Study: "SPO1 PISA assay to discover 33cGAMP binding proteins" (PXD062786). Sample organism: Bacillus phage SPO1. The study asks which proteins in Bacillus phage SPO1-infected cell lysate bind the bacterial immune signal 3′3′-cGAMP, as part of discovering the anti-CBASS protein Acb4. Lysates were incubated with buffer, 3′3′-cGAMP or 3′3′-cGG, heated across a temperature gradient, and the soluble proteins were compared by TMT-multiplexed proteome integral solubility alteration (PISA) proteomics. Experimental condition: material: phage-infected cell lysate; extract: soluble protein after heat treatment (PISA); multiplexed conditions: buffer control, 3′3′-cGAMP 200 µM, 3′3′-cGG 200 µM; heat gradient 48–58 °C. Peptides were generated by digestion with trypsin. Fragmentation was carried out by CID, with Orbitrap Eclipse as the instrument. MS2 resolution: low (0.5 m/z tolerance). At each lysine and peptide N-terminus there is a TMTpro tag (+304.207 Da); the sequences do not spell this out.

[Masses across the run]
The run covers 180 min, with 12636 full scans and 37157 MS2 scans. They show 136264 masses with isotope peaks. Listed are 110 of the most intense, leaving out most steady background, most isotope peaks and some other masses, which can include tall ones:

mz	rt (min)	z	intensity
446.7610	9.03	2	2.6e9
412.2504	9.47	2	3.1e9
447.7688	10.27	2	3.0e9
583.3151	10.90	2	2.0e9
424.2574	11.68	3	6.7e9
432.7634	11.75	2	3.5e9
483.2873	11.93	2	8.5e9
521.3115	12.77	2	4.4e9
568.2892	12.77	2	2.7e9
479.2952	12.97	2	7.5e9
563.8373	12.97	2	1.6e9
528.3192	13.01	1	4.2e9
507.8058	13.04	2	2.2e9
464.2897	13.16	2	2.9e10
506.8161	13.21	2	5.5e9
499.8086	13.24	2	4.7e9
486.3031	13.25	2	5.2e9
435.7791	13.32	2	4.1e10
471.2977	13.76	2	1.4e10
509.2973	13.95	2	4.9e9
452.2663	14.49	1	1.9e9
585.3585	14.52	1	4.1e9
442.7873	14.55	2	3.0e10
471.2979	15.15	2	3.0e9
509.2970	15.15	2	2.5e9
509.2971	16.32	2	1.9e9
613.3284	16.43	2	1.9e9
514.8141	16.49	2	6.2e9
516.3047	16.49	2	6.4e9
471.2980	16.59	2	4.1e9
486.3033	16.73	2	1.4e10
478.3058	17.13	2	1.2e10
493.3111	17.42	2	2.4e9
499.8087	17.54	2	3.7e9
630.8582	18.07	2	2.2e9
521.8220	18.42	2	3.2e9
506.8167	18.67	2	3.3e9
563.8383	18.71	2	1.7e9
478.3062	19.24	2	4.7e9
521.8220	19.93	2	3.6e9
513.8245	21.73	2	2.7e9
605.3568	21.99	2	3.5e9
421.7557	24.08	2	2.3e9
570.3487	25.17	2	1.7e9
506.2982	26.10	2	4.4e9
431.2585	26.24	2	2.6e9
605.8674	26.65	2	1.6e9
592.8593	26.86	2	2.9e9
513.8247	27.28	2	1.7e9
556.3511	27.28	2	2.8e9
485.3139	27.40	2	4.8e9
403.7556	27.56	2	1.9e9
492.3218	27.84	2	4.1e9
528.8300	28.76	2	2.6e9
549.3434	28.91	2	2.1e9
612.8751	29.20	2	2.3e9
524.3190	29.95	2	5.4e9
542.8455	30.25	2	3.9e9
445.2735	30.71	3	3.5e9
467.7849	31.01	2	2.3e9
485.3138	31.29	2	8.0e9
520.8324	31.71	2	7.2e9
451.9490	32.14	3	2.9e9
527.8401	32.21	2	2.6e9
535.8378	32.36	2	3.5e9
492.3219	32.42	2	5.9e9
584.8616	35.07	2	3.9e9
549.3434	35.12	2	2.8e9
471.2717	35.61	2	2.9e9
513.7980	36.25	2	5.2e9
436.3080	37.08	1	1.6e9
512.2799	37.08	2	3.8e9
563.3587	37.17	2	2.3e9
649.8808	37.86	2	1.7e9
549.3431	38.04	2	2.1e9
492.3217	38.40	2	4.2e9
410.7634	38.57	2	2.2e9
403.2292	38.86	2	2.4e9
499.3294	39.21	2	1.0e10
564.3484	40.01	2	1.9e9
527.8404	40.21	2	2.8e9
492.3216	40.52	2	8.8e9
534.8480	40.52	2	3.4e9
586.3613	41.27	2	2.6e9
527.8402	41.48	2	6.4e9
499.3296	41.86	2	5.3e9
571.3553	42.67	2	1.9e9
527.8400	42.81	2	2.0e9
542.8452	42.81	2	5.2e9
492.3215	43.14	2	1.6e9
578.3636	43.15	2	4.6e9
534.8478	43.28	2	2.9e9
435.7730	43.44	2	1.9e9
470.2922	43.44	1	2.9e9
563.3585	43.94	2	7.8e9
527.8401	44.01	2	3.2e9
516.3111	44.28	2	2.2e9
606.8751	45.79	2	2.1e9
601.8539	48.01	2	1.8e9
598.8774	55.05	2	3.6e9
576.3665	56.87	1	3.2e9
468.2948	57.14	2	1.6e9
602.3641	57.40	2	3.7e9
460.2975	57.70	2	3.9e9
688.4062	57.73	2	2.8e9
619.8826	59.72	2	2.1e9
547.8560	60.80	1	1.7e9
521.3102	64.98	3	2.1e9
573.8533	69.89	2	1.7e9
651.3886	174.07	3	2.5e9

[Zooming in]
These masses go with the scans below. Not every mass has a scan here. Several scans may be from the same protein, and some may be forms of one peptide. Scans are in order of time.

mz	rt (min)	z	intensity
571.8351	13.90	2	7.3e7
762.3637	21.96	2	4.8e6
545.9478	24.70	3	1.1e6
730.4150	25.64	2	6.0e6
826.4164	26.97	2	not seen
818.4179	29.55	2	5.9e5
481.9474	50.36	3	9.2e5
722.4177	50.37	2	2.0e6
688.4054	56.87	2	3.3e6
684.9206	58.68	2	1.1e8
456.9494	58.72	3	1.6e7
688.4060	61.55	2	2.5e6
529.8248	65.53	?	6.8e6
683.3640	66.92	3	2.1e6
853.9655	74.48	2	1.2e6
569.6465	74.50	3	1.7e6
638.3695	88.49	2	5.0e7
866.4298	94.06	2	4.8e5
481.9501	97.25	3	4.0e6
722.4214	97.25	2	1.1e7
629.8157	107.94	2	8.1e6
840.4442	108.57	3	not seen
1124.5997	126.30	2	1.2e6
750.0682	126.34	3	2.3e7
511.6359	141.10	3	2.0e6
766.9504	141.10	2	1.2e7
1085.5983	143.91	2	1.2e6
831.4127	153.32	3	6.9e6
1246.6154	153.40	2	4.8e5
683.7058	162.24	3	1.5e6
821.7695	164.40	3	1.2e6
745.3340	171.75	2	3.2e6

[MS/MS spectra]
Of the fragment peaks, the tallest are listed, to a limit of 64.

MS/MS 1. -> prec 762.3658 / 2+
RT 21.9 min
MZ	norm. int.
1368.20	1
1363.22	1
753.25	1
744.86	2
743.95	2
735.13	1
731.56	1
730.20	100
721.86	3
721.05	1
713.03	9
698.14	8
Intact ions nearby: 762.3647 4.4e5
Call: NNAGQYSYM(+15.99)R (prob. 0.60)
Peak labels: no assignments

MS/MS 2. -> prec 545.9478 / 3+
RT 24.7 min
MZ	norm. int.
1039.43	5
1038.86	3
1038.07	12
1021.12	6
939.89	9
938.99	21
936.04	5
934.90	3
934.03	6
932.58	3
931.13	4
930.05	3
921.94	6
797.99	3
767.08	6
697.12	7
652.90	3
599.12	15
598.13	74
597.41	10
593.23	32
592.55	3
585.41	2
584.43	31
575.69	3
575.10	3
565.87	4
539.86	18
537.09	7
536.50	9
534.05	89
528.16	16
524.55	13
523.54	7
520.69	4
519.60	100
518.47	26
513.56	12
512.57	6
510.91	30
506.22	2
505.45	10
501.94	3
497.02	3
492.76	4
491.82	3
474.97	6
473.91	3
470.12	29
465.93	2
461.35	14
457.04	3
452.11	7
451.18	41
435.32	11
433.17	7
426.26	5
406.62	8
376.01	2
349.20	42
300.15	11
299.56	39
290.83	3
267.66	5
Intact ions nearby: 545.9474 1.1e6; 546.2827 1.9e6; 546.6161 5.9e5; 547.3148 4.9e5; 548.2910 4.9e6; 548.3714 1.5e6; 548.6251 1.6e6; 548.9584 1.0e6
Call: NM(+15.99)SNGDVM(+15.99)K (prob. 0.99)
Peak labels: 299.56 [y(2)++], 349.20 [y(3)++], 406.62 [y(4)++], 435.32 [y(5)++], 451.18 [y(1)], 452.11 [y(1) 13C], 461.35 [b(6)-H2O++], 470.12 [b(6)++], 510.91 [b(7)-H2O++], 519.60 [b(7)++], 539.86 [precursor-H2O+++], 584.43 [b(8)-H2O++], 593.23 [b(8)++], 598.13 [y(2)], 599.12 [y(2) 13C], 697.12 [y(3)], 767.08 [b(4)], 938.99 [b(6)], 939.89 [b(6) 13C], 1038.07 [b(7)]

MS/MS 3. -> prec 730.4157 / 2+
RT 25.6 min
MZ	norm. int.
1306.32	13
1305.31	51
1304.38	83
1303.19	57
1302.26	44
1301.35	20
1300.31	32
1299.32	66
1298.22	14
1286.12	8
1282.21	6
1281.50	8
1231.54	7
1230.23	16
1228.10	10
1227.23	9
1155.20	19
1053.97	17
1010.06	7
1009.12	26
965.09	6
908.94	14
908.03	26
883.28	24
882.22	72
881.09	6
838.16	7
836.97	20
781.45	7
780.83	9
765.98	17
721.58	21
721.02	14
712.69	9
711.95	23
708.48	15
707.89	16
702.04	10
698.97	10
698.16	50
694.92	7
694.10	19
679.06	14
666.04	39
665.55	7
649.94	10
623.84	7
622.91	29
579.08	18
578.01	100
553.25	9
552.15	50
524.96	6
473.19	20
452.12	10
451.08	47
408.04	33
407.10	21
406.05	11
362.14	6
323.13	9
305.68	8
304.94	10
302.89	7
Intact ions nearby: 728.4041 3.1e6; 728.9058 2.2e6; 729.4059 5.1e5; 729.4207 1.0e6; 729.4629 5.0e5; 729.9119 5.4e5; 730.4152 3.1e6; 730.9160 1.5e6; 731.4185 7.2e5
Call: TGDTSAATK (prob. 0.99)
Peak labels: 406.05 [b(1)], 451.08 [y(1)], 452.12 [y(1) 13C], 552.15 [y(2)], 553.25 [y(2) 13C], 578.01 [b(3)], 579.08 [b(3) 13C], 622.91 [y(3)], 623.84 [y(3) 13C], 679.06 [b(4)], 694.10 [y(4)], 694.92 [y(4) 13C], 721.02 [precursor-H2O++], 765.98 [b(5)], 836.97 [b(6)], 838.16 [b(6) 13C], 882.22 [y(6)], 883.28 [y(6) 13C], 908.03 [b(7)], 908.94 [b(7) 13C], 1009.12 [b(8)], 1010.06 [b(8) 13C]

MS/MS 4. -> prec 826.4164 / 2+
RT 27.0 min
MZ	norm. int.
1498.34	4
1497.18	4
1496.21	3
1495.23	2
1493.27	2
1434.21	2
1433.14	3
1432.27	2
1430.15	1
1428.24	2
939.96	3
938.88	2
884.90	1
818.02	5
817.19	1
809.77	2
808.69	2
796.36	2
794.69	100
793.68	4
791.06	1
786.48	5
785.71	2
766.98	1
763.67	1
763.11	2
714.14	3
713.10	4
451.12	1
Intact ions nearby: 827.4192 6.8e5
Call: NM(+15.99)SNGDVM(+31.99)K (prob. 0.30)
Peak labels: 796.36 [a(5)]

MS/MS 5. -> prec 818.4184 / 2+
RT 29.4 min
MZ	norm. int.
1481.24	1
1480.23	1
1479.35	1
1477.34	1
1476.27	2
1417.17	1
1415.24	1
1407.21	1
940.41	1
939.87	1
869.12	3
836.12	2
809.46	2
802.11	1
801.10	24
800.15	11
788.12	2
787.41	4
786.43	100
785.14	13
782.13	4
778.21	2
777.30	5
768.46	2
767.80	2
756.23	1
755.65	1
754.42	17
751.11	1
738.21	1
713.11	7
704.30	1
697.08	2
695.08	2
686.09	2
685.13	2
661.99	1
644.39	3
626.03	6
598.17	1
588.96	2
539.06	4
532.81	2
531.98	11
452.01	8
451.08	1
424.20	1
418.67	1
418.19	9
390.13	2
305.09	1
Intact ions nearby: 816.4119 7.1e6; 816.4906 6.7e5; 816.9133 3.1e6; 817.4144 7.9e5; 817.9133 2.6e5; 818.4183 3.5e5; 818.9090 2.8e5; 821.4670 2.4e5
Call: NM(+15.99)SNGDVM(+15.99)K (prob. 0.90)
Peak labels: no assignments

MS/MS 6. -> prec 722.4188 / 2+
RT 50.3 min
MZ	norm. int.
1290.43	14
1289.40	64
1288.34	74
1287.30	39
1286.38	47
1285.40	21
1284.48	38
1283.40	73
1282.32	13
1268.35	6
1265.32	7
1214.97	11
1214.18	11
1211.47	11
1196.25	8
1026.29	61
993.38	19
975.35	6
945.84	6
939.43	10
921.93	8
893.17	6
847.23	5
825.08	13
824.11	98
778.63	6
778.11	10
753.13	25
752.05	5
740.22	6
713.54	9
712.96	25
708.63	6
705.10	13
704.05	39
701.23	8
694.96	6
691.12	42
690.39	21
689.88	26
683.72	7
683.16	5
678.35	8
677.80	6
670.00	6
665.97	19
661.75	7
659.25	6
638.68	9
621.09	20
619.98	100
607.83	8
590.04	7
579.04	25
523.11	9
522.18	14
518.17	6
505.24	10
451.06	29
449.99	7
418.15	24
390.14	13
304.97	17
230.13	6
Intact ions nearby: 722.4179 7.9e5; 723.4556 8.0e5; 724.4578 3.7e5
Call: LSDASSGAK (prob. 0.99)
Peak labels: 390.14 [a(1)], 418.15 [b(1)], 451.06 [y(1)], 522.18 [y(2)], 579.04 [y(3)], 619.98 [b(3)], 621.09 [b(3) 13C], 665.97 [y(4)], 691.12 [b(4)], 712.96 [precursor-H2O++], 753.13 [y(5)], 778.11 [b(5)], 824.11 [y(6)], 825.08 [y(6) 13C], 847.23 [b(6)-H2O], 939.43 [y(7)], 975.35 [b(8)-H2O], 993.38 [b(8)], 1026.29 [y(8)]

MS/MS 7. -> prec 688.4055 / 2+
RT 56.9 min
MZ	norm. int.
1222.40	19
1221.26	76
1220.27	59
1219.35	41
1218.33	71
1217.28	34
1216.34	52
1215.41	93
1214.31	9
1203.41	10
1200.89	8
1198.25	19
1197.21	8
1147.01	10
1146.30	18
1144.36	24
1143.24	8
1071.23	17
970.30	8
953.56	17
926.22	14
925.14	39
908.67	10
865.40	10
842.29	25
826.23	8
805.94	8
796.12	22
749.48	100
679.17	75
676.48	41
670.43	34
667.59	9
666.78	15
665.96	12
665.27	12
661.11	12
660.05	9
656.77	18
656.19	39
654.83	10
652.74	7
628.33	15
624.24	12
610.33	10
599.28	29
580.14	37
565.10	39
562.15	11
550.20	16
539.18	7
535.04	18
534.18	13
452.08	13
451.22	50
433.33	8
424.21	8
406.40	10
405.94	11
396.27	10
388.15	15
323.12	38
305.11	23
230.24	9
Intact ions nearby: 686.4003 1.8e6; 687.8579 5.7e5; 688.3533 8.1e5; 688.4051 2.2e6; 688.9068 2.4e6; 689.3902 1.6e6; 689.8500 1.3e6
Call: YAGTEVK (prob. 0.75) / FSGDITK (prob. 0.10)
The evidence is split between these peptides.
Peak labels, taking the likeliest candidate: 451.22 [y(1)], 452.08 [y(1) 13C], 539.18 [b(2)], 550.20 [y(2)], 826.23 [b(5)], 925.14 [b(6)], 926.22 [b(6) 13C]

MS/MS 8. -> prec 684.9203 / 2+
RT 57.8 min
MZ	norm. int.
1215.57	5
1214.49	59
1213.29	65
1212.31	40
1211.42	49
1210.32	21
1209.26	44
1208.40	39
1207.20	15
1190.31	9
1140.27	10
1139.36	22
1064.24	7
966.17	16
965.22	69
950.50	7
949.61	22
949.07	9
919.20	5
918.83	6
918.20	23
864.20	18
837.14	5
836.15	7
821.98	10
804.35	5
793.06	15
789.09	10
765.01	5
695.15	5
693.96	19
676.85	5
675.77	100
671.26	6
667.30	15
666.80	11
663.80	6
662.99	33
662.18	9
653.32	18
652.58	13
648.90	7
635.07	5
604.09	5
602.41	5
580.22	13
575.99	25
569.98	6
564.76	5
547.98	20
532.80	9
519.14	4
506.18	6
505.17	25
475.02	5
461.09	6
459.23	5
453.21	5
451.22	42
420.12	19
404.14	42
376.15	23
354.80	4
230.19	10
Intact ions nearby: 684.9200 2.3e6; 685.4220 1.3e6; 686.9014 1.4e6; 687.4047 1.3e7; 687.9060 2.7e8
Call: VTAVNEK (prob. 0.99)
Peak labels: 376.15 [a(1)], 404.14 [b(1)], 451.22 [y(1)], 505.17 [b(2)], 506.18 [b(2) 13C], 547.98 [a(3)], 575.99 [b(3)], 580.22 [y(2)], 675.77 [precursor-H2O++], 693.96 [y(3)], 695.15 [y(3) 13C], 789.09 [b(5)], 793.06 [y(4)], 864.20 [y(5)], 918.20 [b(6)], 965.22 [y(6)], 966.17 [y(6) 13C]

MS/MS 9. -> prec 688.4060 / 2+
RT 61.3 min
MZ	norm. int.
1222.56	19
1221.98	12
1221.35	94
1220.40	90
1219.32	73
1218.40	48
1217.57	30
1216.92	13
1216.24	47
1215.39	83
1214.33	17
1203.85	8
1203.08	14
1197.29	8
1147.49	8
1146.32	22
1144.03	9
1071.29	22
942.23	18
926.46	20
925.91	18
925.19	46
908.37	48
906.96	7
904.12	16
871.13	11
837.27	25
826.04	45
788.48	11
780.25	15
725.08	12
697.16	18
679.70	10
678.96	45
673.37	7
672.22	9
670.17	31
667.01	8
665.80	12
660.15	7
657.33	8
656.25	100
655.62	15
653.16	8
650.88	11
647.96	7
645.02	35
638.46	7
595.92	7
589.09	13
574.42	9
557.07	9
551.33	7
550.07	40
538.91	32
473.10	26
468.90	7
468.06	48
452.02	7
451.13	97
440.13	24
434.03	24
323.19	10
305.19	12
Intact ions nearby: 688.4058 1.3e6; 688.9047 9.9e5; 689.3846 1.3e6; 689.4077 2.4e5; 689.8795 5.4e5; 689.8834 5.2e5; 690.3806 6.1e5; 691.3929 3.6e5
Call: YAGTEVK (prob. 0.99)
Peak labels: 434.03 [y(1)-NH3], 440.13 [a(1)], 451.13 [y(1)], 452.02 [y(1) 13C], 468.06 [b(1)], 468.90 [b(1) 13C], 538.91 [b(2)], 550.07 [y(2)], 595.92 [b(3)], 697.16 [b(4)], 780.25 [y(4)], 826.04 [b(5)], 837.27 [y(5)], 908.37 [y(6)], 925.19 [b(6)]

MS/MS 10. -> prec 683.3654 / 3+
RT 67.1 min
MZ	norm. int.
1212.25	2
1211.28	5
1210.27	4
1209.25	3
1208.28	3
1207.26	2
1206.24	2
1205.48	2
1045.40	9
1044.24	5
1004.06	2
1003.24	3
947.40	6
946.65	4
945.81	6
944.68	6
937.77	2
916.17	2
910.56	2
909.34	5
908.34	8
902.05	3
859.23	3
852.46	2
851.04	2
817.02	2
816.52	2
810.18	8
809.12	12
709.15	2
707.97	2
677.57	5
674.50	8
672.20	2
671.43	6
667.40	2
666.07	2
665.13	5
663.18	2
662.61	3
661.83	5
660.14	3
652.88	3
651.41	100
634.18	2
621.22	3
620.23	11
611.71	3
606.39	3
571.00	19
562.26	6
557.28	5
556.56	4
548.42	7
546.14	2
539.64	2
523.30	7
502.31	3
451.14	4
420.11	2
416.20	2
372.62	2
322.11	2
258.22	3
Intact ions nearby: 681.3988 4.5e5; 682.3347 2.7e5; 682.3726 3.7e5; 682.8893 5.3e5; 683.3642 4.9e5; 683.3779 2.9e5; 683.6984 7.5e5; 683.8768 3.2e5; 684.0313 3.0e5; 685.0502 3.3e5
Call: AGLNTANGHVTYEAVAR (prob. 0.99)
Peak labels: 502.31 [b(8)++], 523.30 [y(9)++], 546.14 [b(3)], 571.00 [b(9)++], 620.23 [b(10)++], 660.14 [b(4)], 809.12 [y(7)], 902.05 [b(15)++], 908.34 [y(8)], 909.34 [y(8) 13C], 1045.40 [y(9)]

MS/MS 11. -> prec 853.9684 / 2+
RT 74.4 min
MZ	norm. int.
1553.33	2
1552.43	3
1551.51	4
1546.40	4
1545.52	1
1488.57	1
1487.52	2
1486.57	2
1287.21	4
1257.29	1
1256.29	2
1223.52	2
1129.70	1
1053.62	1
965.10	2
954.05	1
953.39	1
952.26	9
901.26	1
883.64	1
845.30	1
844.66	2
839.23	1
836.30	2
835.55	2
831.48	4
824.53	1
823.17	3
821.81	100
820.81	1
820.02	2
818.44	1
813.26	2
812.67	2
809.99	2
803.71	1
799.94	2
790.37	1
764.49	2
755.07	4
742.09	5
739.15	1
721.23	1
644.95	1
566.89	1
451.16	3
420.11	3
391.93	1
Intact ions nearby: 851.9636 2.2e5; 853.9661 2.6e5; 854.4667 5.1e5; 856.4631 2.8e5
Call: DM(+15.99)STPLYQK (prob. 0.90)
Peak labels: 420.11 [b(1)], 451.16 [y(1)], 742.09 [y(3)], 755.07 [b(4)], 952.26 [y(5)], 953.39 [y(5) 13C], 1256.29 [b(8)], 1257.29 [b(8) 13C], 1287.21 [y(8)]

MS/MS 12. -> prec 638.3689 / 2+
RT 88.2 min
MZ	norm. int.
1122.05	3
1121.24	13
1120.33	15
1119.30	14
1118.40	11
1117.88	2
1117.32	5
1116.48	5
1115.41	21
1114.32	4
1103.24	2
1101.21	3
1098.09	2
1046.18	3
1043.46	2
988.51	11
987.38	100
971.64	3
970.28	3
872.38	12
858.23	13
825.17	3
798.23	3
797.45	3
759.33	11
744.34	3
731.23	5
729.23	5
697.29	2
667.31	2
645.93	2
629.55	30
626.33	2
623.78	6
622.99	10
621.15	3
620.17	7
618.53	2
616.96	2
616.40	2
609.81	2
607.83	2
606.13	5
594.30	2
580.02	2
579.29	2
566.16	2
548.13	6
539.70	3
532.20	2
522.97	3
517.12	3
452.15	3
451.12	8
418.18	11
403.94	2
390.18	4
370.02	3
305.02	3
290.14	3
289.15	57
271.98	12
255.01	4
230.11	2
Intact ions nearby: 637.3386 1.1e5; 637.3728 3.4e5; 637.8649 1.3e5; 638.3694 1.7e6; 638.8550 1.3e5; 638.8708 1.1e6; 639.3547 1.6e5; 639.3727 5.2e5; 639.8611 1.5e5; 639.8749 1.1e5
Call: INNIIDNR (prob. 0.99)
Peak labels: 271.98 [y(2)-NH3], 289.15 [y(2)], 390.18 [a(1)], 403.94 [y(3)], 418.18 [b(1)], 517.12 [y(4)], 532.20 [b(2)], 629.55 [precursor-H2O++], 744.34 [y(6)], 759.33 [b(4)], 858.23 [y(7)], 872.38 [b(5)], 970.28 [b(6)-NH3], 987.38 [b(6)], 988.51 [b(6) 13C]

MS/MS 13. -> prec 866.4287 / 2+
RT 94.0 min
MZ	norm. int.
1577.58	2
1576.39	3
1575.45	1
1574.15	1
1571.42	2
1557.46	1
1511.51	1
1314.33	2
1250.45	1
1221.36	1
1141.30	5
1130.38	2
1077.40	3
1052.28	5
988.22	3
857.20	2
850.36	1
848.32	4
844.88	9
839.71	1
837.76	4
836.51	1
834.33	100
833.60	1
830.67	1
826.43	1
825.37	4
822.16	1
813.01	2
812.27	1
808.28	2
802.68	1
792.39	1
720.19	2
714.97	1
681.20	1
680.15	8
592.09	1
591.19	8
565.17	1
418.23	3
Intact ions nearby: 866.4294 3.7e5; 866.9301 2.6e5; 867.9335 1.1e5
Call: LFDQM(+15.99)ADSVTER (prob. 0.90)
Peak labels: 418.23 [b(1)], 591.19 [y(5)], 592.09 [y(5) 13C], 680.15 [b(3)], 681.20 [b(3) 13C], 808.28 [b(4)], 857.20 [precursor-H2O++], 1052.28 [y(9)], 1141.30 [b(7)], 1314.33 [y(11)]

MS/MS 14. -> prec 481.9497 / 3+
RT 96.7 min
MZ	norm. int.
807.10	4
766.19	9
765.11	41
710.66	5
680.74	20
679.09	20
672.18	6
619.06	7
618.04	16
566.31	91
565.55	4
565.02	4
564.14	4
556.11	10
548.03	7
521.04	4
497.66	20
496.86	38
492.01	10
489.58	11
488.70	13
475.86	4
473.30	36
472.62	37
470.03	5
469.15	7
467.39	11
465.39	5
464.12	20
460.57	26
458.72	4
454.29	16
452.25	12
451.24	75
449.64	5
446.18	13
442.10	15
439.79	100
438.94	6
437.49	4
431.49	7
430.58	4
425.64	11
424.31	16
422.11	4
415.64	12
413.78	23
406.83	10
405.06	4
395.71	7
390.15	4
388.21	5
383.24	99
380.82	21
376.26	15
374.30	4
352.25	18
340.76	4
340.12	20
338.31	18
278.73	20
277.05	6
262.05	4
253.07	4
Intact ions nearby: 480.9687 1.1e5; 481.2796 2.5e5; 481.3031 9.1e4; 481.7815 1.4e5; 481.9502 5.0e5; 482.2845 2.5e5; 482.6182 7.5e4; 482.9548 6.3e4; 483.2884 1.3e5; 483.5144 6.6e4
Call: ALEM(+15.99)LDK (prob. 0.99)
Peak labels: 340.12 [y(3)++], 376.26 [b(1)], 383.24 [b(4)++], 413.78 [y(4)++], 439.79 [b(5)++], 451.24 [y(1)], 452.25 [y(1) 13C], 496.86 [b(6)++], 566.31 [y(2)], 618.04 [b(3)], 619.06 [b(3) 13C], 679.09 [y(3)], 765.11 [b(4)], 766.19 [b(4) 13C]

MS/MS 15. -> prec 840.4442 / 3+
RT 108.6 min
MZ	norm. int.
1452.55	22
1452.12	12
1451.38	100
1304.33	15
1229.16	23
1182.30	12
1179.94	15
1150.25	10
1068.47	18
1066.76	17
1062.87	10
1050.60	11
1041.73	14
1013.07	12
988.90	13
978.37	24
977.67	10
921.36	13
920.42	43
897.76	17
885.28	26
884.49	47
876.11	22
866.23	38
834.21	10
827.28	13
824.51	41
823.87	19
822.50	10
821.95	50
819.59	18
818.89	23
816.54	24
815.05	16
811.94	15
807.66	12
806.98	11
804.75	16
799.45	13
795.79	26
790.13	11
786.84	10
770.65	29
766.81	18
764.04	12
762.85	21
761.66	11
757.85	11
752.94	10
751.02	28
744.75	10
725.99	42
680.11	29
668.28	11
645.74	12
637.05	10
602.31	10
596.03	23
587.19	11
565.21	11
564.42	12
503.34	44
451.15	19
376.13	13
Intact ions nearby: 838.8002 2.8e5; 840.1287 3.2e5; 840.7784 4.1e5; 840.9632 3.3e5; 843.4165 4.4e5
Call: DRNTVDVSVSYLDADNK (prob. 0.99)
Peak labels: 376.13 [y(4)++], 451.15 [y(1)], 503.34 [b(6)++], 587.19 [b(8)-H2O++], 596.03 [b(8)++], 645.74 [b(9)++], 680.11 [y(3)], 751.02 [y(4)], 757.85 [y(11)++], 770.65 [b(11)++], 815.05 [y(12)++], 827.28 [b(12)++], 834.21 [precursor-H2O+++], 866.23 [y(5)], 884.49 [b(13)++], 920.42 [b(14)++], 977.67 [b(15)++], 1050.60 [y(16)++]

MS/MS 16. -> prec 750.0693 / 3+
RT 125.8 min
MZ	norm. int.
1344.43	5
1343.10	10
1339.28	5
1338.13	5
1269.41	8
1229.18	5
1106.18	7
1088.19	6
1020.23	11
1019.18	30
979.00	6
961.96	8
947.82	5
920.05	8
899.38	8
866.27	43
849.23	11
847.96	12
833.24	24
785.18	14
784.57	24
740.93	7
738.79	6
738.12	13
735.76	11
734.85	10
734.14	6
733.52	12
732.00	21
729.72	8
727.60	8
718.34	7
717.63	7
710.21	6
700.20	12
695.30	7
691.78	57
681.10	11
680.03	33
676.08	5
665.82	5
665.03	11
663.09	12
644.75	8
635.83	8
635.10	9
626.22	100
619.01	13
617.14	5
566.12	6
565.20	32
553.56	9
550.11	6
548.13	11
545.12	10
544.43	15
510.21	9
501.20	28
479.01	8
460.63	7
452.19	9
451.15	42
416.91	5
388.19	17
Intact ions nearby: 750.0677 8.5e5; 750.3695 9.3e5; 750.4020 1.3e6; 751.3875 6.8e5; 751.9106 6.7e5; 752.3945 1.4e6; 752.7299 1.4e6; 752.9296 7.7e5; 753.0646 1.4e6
Compared with scan 15, the neutral mass is about 271.12 Da lighter. Shared peaks include that scan's y(1), y(3) and y(5). Moved by the same mass, divided by the ion's charge: that scan's b(9)++ to 510.21 (b(7)++ here), b(11)++ to 635.10 (b(9)++ here), b(12)++ to 691.78 (b(10)++ here), b(14)++ to 784.57 (b(12)++ here).
Call: NTVDVSVSYLDADNK (prob. 0.99)
Peak labels: 451.15 [y(1)], 452.19 [y(1) 13C], 501.20 [b(7)-H2O++], 510.21 [b(7)++], 548.13 [y(2)-NH3], 553.56 [b(8)++], 565.20 [y(2)], 566.12 [y(2) 13C], 626.22 [b(9)-H2O++], 635.10 [b(9)++], 663.09 [y(3)-NH3], 665.03 [y(9)++], 680.03 [y(3)], 681.10 [y(3) 13C], 691.78 [b(10)++], 784.57 [b(12)++], 833.24 [b(5)], 849.23 [y(5)-NH3], 866.27 [y(5)], 899.38 [b(14)++], 1269.41 [b(9)]

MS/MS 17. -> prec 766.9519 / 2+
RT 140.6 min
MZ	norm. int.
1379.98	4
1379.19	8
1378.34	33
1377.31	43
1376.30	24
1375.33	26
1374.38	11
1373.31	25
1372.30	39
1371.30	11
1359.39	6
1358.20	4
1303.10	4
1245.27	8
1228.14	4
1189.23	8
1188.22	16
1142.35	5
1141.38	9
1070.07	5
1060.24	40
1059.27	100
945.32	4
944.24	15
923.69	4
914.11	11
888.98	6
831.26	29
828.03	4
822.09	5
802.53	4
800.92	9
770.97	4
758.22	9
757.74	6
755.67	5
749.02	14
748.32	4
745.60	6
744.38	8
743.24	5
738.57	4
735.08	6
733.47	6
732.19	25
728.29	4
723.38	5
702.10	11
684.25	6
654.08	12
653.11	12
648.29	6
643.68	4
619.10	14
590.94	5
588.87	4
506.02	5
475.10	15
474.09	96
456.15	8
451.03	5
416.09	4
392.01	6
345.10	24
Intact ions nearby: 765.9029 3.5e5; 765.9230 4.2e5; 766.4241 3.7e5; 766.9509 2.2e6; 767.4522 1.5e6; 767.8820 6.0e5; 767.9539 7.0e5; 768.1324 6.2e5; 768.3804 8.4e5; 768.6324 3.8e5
Call: SNLLVLDEGIR (prob. 0.99)
Peak labels: 345.10 [y(3)], 392.01 [b(1)], 456.15 [y(4)-H2O], 474.09 [y(4)], 475.10 [y(4) 13C], 506.02 [b(2)], 619.10 [b(3)], 684.25 [y(6)-H2O], 702.10 [y(6)], 732.19 [b(4)], 757.74 [precursor-H2O++], 831.26 [b(5)], 914.11 [y(8)], 944.24 [b(6)], 945.32 [b(6) 13C], 1059.27 [b(7)], 1060.24 [b(7) 13C], 1141.38 [y(10)], 1142.35 [y(10) 13C], 1188.22 [b(8)], 1189.23 [b(8) 13C], 1245.27 [b(9)]

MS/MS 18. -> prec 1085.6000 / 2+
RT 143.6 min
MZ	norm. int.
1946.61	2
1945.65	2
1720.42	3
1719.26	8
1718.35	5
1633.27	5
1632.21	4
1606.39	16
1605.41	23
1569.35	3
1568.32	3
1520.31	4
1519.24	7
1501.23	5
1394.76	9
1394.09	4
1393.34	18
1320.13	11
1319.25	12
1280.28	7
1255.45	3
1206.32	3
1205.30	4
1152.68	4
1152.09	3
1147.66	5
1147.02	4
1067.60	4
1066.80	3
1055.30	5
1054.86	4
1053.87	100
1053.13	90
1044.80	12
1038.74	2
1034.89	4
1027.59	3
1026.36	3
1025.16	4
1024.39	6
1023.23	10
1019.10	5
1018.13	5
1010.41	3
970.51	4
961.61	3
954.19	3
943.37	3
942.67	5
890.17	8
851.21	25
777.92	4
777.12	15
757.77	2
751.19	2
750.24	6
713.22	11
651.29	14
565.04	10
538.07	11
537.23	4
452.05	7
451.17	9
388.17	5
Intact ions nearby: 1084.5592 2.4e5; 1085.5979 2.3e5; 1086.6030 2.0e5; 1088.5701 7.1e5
Call: M(+15.99)LPDLQEGDTVLSK (prob. 0.99)
Peak labels: 451.17 [y(1)], 537.23 [a(2)], 538.07 [y(2)], 565.04 [b(2)], 651.29 [y(3)], 750.24 [y(4)], 751.19 [y(4) 13C], 777.12 [b(4)], 777.92 [b(4) 13C], 851.21 [y(5)], 890.17 [b(5)], 1018.13 [b(6)], 1023.23 [y(7)], 1024.39 [y(7) 13C], 1280.28 [y(9)], 1319.25 [b(9)], 1320.13 [b(9) 13C], 1393.34 [y(10)], 1605.41 [y(12)], 1606.39 [y(12) 13C]

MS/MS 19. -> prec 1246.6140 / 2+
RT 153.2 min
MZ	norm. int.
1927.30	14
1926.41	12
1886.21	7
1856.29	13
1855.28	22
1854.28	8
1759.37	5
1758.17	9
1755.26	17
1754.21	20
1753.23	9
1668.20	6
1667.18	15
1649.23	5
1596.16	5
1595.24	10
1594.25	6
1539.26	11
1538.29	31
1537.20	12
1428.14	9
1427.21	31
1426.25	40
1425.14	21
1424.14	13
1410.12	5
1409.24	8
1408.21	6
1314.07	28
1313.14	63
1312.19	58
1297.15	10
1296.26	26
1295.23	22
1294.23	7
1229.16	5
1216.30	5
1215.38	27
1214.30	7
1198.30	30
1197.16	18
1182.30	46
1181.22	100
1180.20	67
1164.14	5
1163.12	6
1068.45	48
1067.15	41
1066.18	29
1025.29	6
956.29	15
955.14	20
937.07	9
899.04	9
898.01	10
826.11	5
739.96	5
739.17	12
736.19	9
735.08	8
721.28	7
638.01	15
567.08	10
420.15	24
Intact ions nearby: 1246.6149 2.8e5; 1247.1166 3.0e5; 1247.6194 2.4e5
Call: DFATSELEDNPAYQYAVVR (prob. 0.99)
Peak labels: 420.15 [b(1)], 567.08 [b(2)], 638.01 [b(3)], 721.28 [b(4)-H2O], 735.08 [y(6)], 739.17 [b(4)], 826.11 [b(5)], 898.01 [y(7)], 937.07 [b(6)-H2O], 955.14 [b(6)], 956.29 [b(6) 13C], 1066.18 [y(9)], 1068.45 [b(7)], 1163.12 [y(10)-NH3], 1164.14 [y(10)-NH3 13C], 1180.20 [y(10)], 1197.16 [b(8)], 1294.23 [b(9)-H2O], 1295.23 [y(11)], 1312.19 [b(9)], 1408.21 [b(10)-H2O], 1409.24 [b(10)-NH3], 1410.12 [b(10)-NH3 13C], 1426.25 [b(10)], 1427.21 [b(10) 13C]

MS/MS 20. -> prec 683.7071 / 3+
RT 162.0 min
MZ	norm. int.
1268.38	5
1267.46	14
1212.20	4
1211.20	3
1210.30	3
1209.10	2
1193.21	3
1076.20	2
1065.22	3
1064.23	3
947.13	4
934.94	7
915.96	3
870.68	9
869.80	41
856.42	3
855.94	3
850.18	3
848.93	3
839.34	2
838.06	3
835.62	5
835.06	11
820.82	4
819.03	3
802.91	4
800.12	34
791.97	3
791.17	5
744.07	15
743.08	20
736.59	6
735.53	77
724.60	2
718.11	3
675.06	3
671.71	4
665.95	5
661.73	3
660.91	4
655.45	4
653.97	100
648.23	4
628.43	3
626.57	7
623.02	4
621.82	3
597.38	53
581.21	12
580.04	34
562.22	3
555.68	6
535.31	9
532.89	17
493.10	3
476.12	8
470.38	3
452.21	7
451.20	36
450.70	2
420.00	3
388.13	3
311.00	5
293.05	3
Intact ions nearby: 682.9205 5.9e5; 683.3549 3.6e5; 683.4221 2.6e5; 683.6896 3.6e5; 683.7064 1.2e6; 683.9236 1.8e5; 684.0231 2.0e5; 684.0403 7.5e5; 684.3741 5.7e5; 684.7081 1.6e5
Call: DM(+15.99)AAEIIELYEK (prob. 0.99)
Peak labels: 420.00 [b(1)], 451.20 [y(1)], 452.21 [y(1) 13C], 476.12 [b(6)++], 532.89 [b(7)++], 580.04 [y(2)], 581.21 [y(2) 13C], 597.38 [b(8)++], 653.97 [b(9)++], 735.53 [b(10)++], 743.08 [y(3)], 800.12 [b(11)++], 838.06 [b(5)], 856.42 [y(4)], 1064.23 [b(7)]

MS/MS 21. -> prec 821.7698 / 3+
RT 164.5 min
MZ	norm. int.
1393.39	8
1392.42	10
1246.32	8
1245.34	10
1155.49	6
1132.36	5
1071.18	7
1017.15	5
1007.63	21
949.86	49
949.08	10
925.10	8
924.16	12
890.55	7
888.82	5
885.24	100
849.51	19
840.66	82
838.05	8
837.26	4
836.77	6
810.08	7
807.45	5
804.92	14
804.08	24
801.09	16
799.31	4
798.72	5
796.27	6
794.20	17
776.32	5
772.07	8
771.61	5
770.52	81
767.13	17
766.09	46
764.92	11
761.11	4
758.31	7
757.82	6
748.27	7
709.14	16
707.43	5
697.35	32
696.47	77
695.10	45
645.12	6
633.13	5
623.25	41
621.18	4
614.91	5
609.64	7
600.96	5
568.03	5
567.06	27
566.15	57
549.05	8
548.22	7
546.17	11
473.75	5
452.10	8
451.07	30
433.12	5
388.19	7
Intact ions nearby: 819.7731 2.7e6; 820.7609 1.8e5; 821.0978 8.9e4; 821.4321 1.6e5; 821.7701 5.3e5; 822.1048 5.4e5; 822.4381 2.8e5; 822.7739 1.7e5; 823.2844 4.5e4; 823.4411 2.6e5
Call: QISQGAGADLFFSAAEDK (prob. 0.99)
Peak labels: 451.07 [y(1)], 452.10 [y(1) 13C], 546.17 [b(2)], 548.22 [y(2)-H2O], 549.05 [y(2)-NH3], 566.15 [y(2)], 567.06 [y(2) 13C], 609.64 [y(8)++], 623.25 [b(10)++], 633.13 [b(3)], 695.10 [y(3)], 696.47 [b(11)++], 748.27 [y(4)-H2O], 766.09 [y(4)], 767.13 [y(4) 13C], 770.52 [b(12)++], 801.09 [b(5)-NH3], 837.26 [y(5)], 849.51 [b(14)++], 885.24 [b(15)++], 924.16 [y(6)], 925.10 [y(6) 13C], 949.86 [b(16)++], 1017.15 [b(8)], 1071.18 [y(7)], 1132.36 [b(9)], 1245.34 [b(10)], 1246.32 [b(10) 13C], 1392.42 [b(11)], 1393.39 [b(11) 13C]

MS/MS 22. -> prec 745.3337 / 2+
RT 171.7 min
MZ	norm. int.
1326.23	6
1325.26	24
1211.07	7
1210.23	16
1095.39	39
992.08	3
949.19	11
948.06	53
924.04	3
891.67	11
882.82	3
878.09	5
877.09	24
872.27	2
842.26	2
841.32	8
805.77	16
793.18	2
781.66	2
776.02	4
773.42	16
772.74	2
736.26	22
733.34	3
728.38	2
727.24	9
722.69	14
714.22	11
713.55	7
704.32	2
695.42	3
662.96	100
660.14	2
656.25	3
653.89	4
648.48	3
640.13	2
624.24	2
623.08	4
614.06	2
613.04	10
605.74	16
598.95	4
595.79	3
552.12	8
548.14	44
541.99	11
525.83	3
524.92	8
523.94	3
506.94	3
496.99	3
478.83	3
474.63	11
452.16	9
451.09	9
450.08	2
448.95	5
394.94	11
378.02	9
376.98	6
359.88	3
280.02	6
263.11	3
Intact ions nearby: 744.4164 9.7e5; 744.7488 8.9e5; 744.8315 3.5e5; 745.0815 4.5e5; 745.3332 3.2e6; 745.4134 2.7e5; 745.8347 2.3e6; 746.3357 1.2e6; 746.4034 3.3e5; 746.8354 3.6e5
Call: M(+15.99)FDYAFDNF (prob. 0.99)
Peak labels: 280.02 [y(2)], 376.98 [y(3)-H2O], 378.02 [y(3)-NH3], 394.94 [y(3)], 452.16 [b(1)], 523.94 [y(4)-H2O], 524.92 [y(4)-NH3], 525.83 [y(4)-NH3 13C], 541.99 [y(4)], 598.95 [b(2)], 613.04 [y(5)], 614.06 [y(5) 13C], 714.22 [b(3)], 736.26 [precursor-H2O++], 776.02 [y(6)], 877.09 [b(4)], 878.09 [b(4) 13C], 948.06 [b(5)], 949.19 [b(5) 13C], 1095.39 [b(6)], 1210.23 [b(7)], 1211.07 [b(7) 13C]

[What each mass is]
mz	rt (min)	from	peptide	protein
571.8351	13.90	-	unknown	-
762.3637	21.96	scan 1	NNAGQYSYM(+15.99)R (uncertain)	-
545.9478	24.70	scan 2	NM(+15.99)SNGDVM(+15.99)K	-
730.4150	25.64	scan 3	TGDTSAATK	-
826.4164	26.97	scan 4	NM(+15.99)SNGDVM(+31.99)K (only a guess)	-
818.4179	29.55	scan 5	NM(+15.99)SNGDVM(+15.99)K	-
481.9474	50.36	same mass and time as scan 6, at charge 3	LSDASSGAK	-
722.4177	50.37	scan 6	LSDASSGAK	-
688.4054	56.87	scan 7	YAGTEVK (uncertain)	-
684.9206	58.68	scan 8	VTAVNEK	Gp18.4 (B6V2R0)
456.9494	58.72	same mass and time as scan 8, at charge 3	VTAVNEK	Gp18.4 (B6V2R0)
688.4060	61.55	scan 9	YAGTEVK	-
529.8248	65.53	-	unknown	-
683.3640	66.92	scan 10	AGLNTANGHVTYEAVAR	-
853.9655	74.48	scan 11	DM(+15.99)STPLYQK	-
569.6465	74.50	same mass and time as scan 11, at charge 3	DM(+15.99)STPLYQK	-
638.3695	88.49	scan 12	INNIIDNR	Gp18.4 (B6V2R0)
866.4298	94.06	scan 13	LFDQM(+15.99)ADSVTER	-
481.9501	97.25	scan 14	ALEM(+15.99)LDK	-
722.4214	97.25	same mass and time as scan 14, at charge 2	ALEM(+15.99)LDK	-
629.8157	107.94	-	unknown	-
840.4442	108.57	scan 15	DRNTVDVSVSYLDADNK	Gp18.4 (B6V2R0)
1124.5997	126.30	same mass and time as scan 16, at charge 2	NTVDVSVSYLDADNK	Gp18.4 (B6V2R0)
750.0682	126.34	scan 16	NTVDVSVSYLDADNK	Gp18.4 (B6V2R0)
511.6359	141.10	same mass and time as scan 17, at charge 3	SNLLVLDEGIR	-
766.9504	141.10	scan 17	SNLLVLDEGIR	-
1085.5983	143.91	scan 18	M(+15.99)LPDLQEGDTVLSK	-
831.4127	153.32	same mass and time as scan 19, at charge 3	DFATSELEDNPAYQYAVVR	-
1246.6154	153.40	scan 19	DFATSELEDNPAYQYAVVR	-
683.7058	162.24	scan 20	DM(+15.99)AAEIIELYEK	-
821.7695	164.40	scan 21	QISQGAGADLFFSAAEDK	-
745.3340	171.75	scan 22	M(+15.99)FDYAFDNF	-

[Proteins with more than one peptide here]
- Scans 8, 12, 15 and 16: 4 peptides of Gp18.4 (18.4, B6V2R0). These scans cover residues 18-49 of its 157 residues.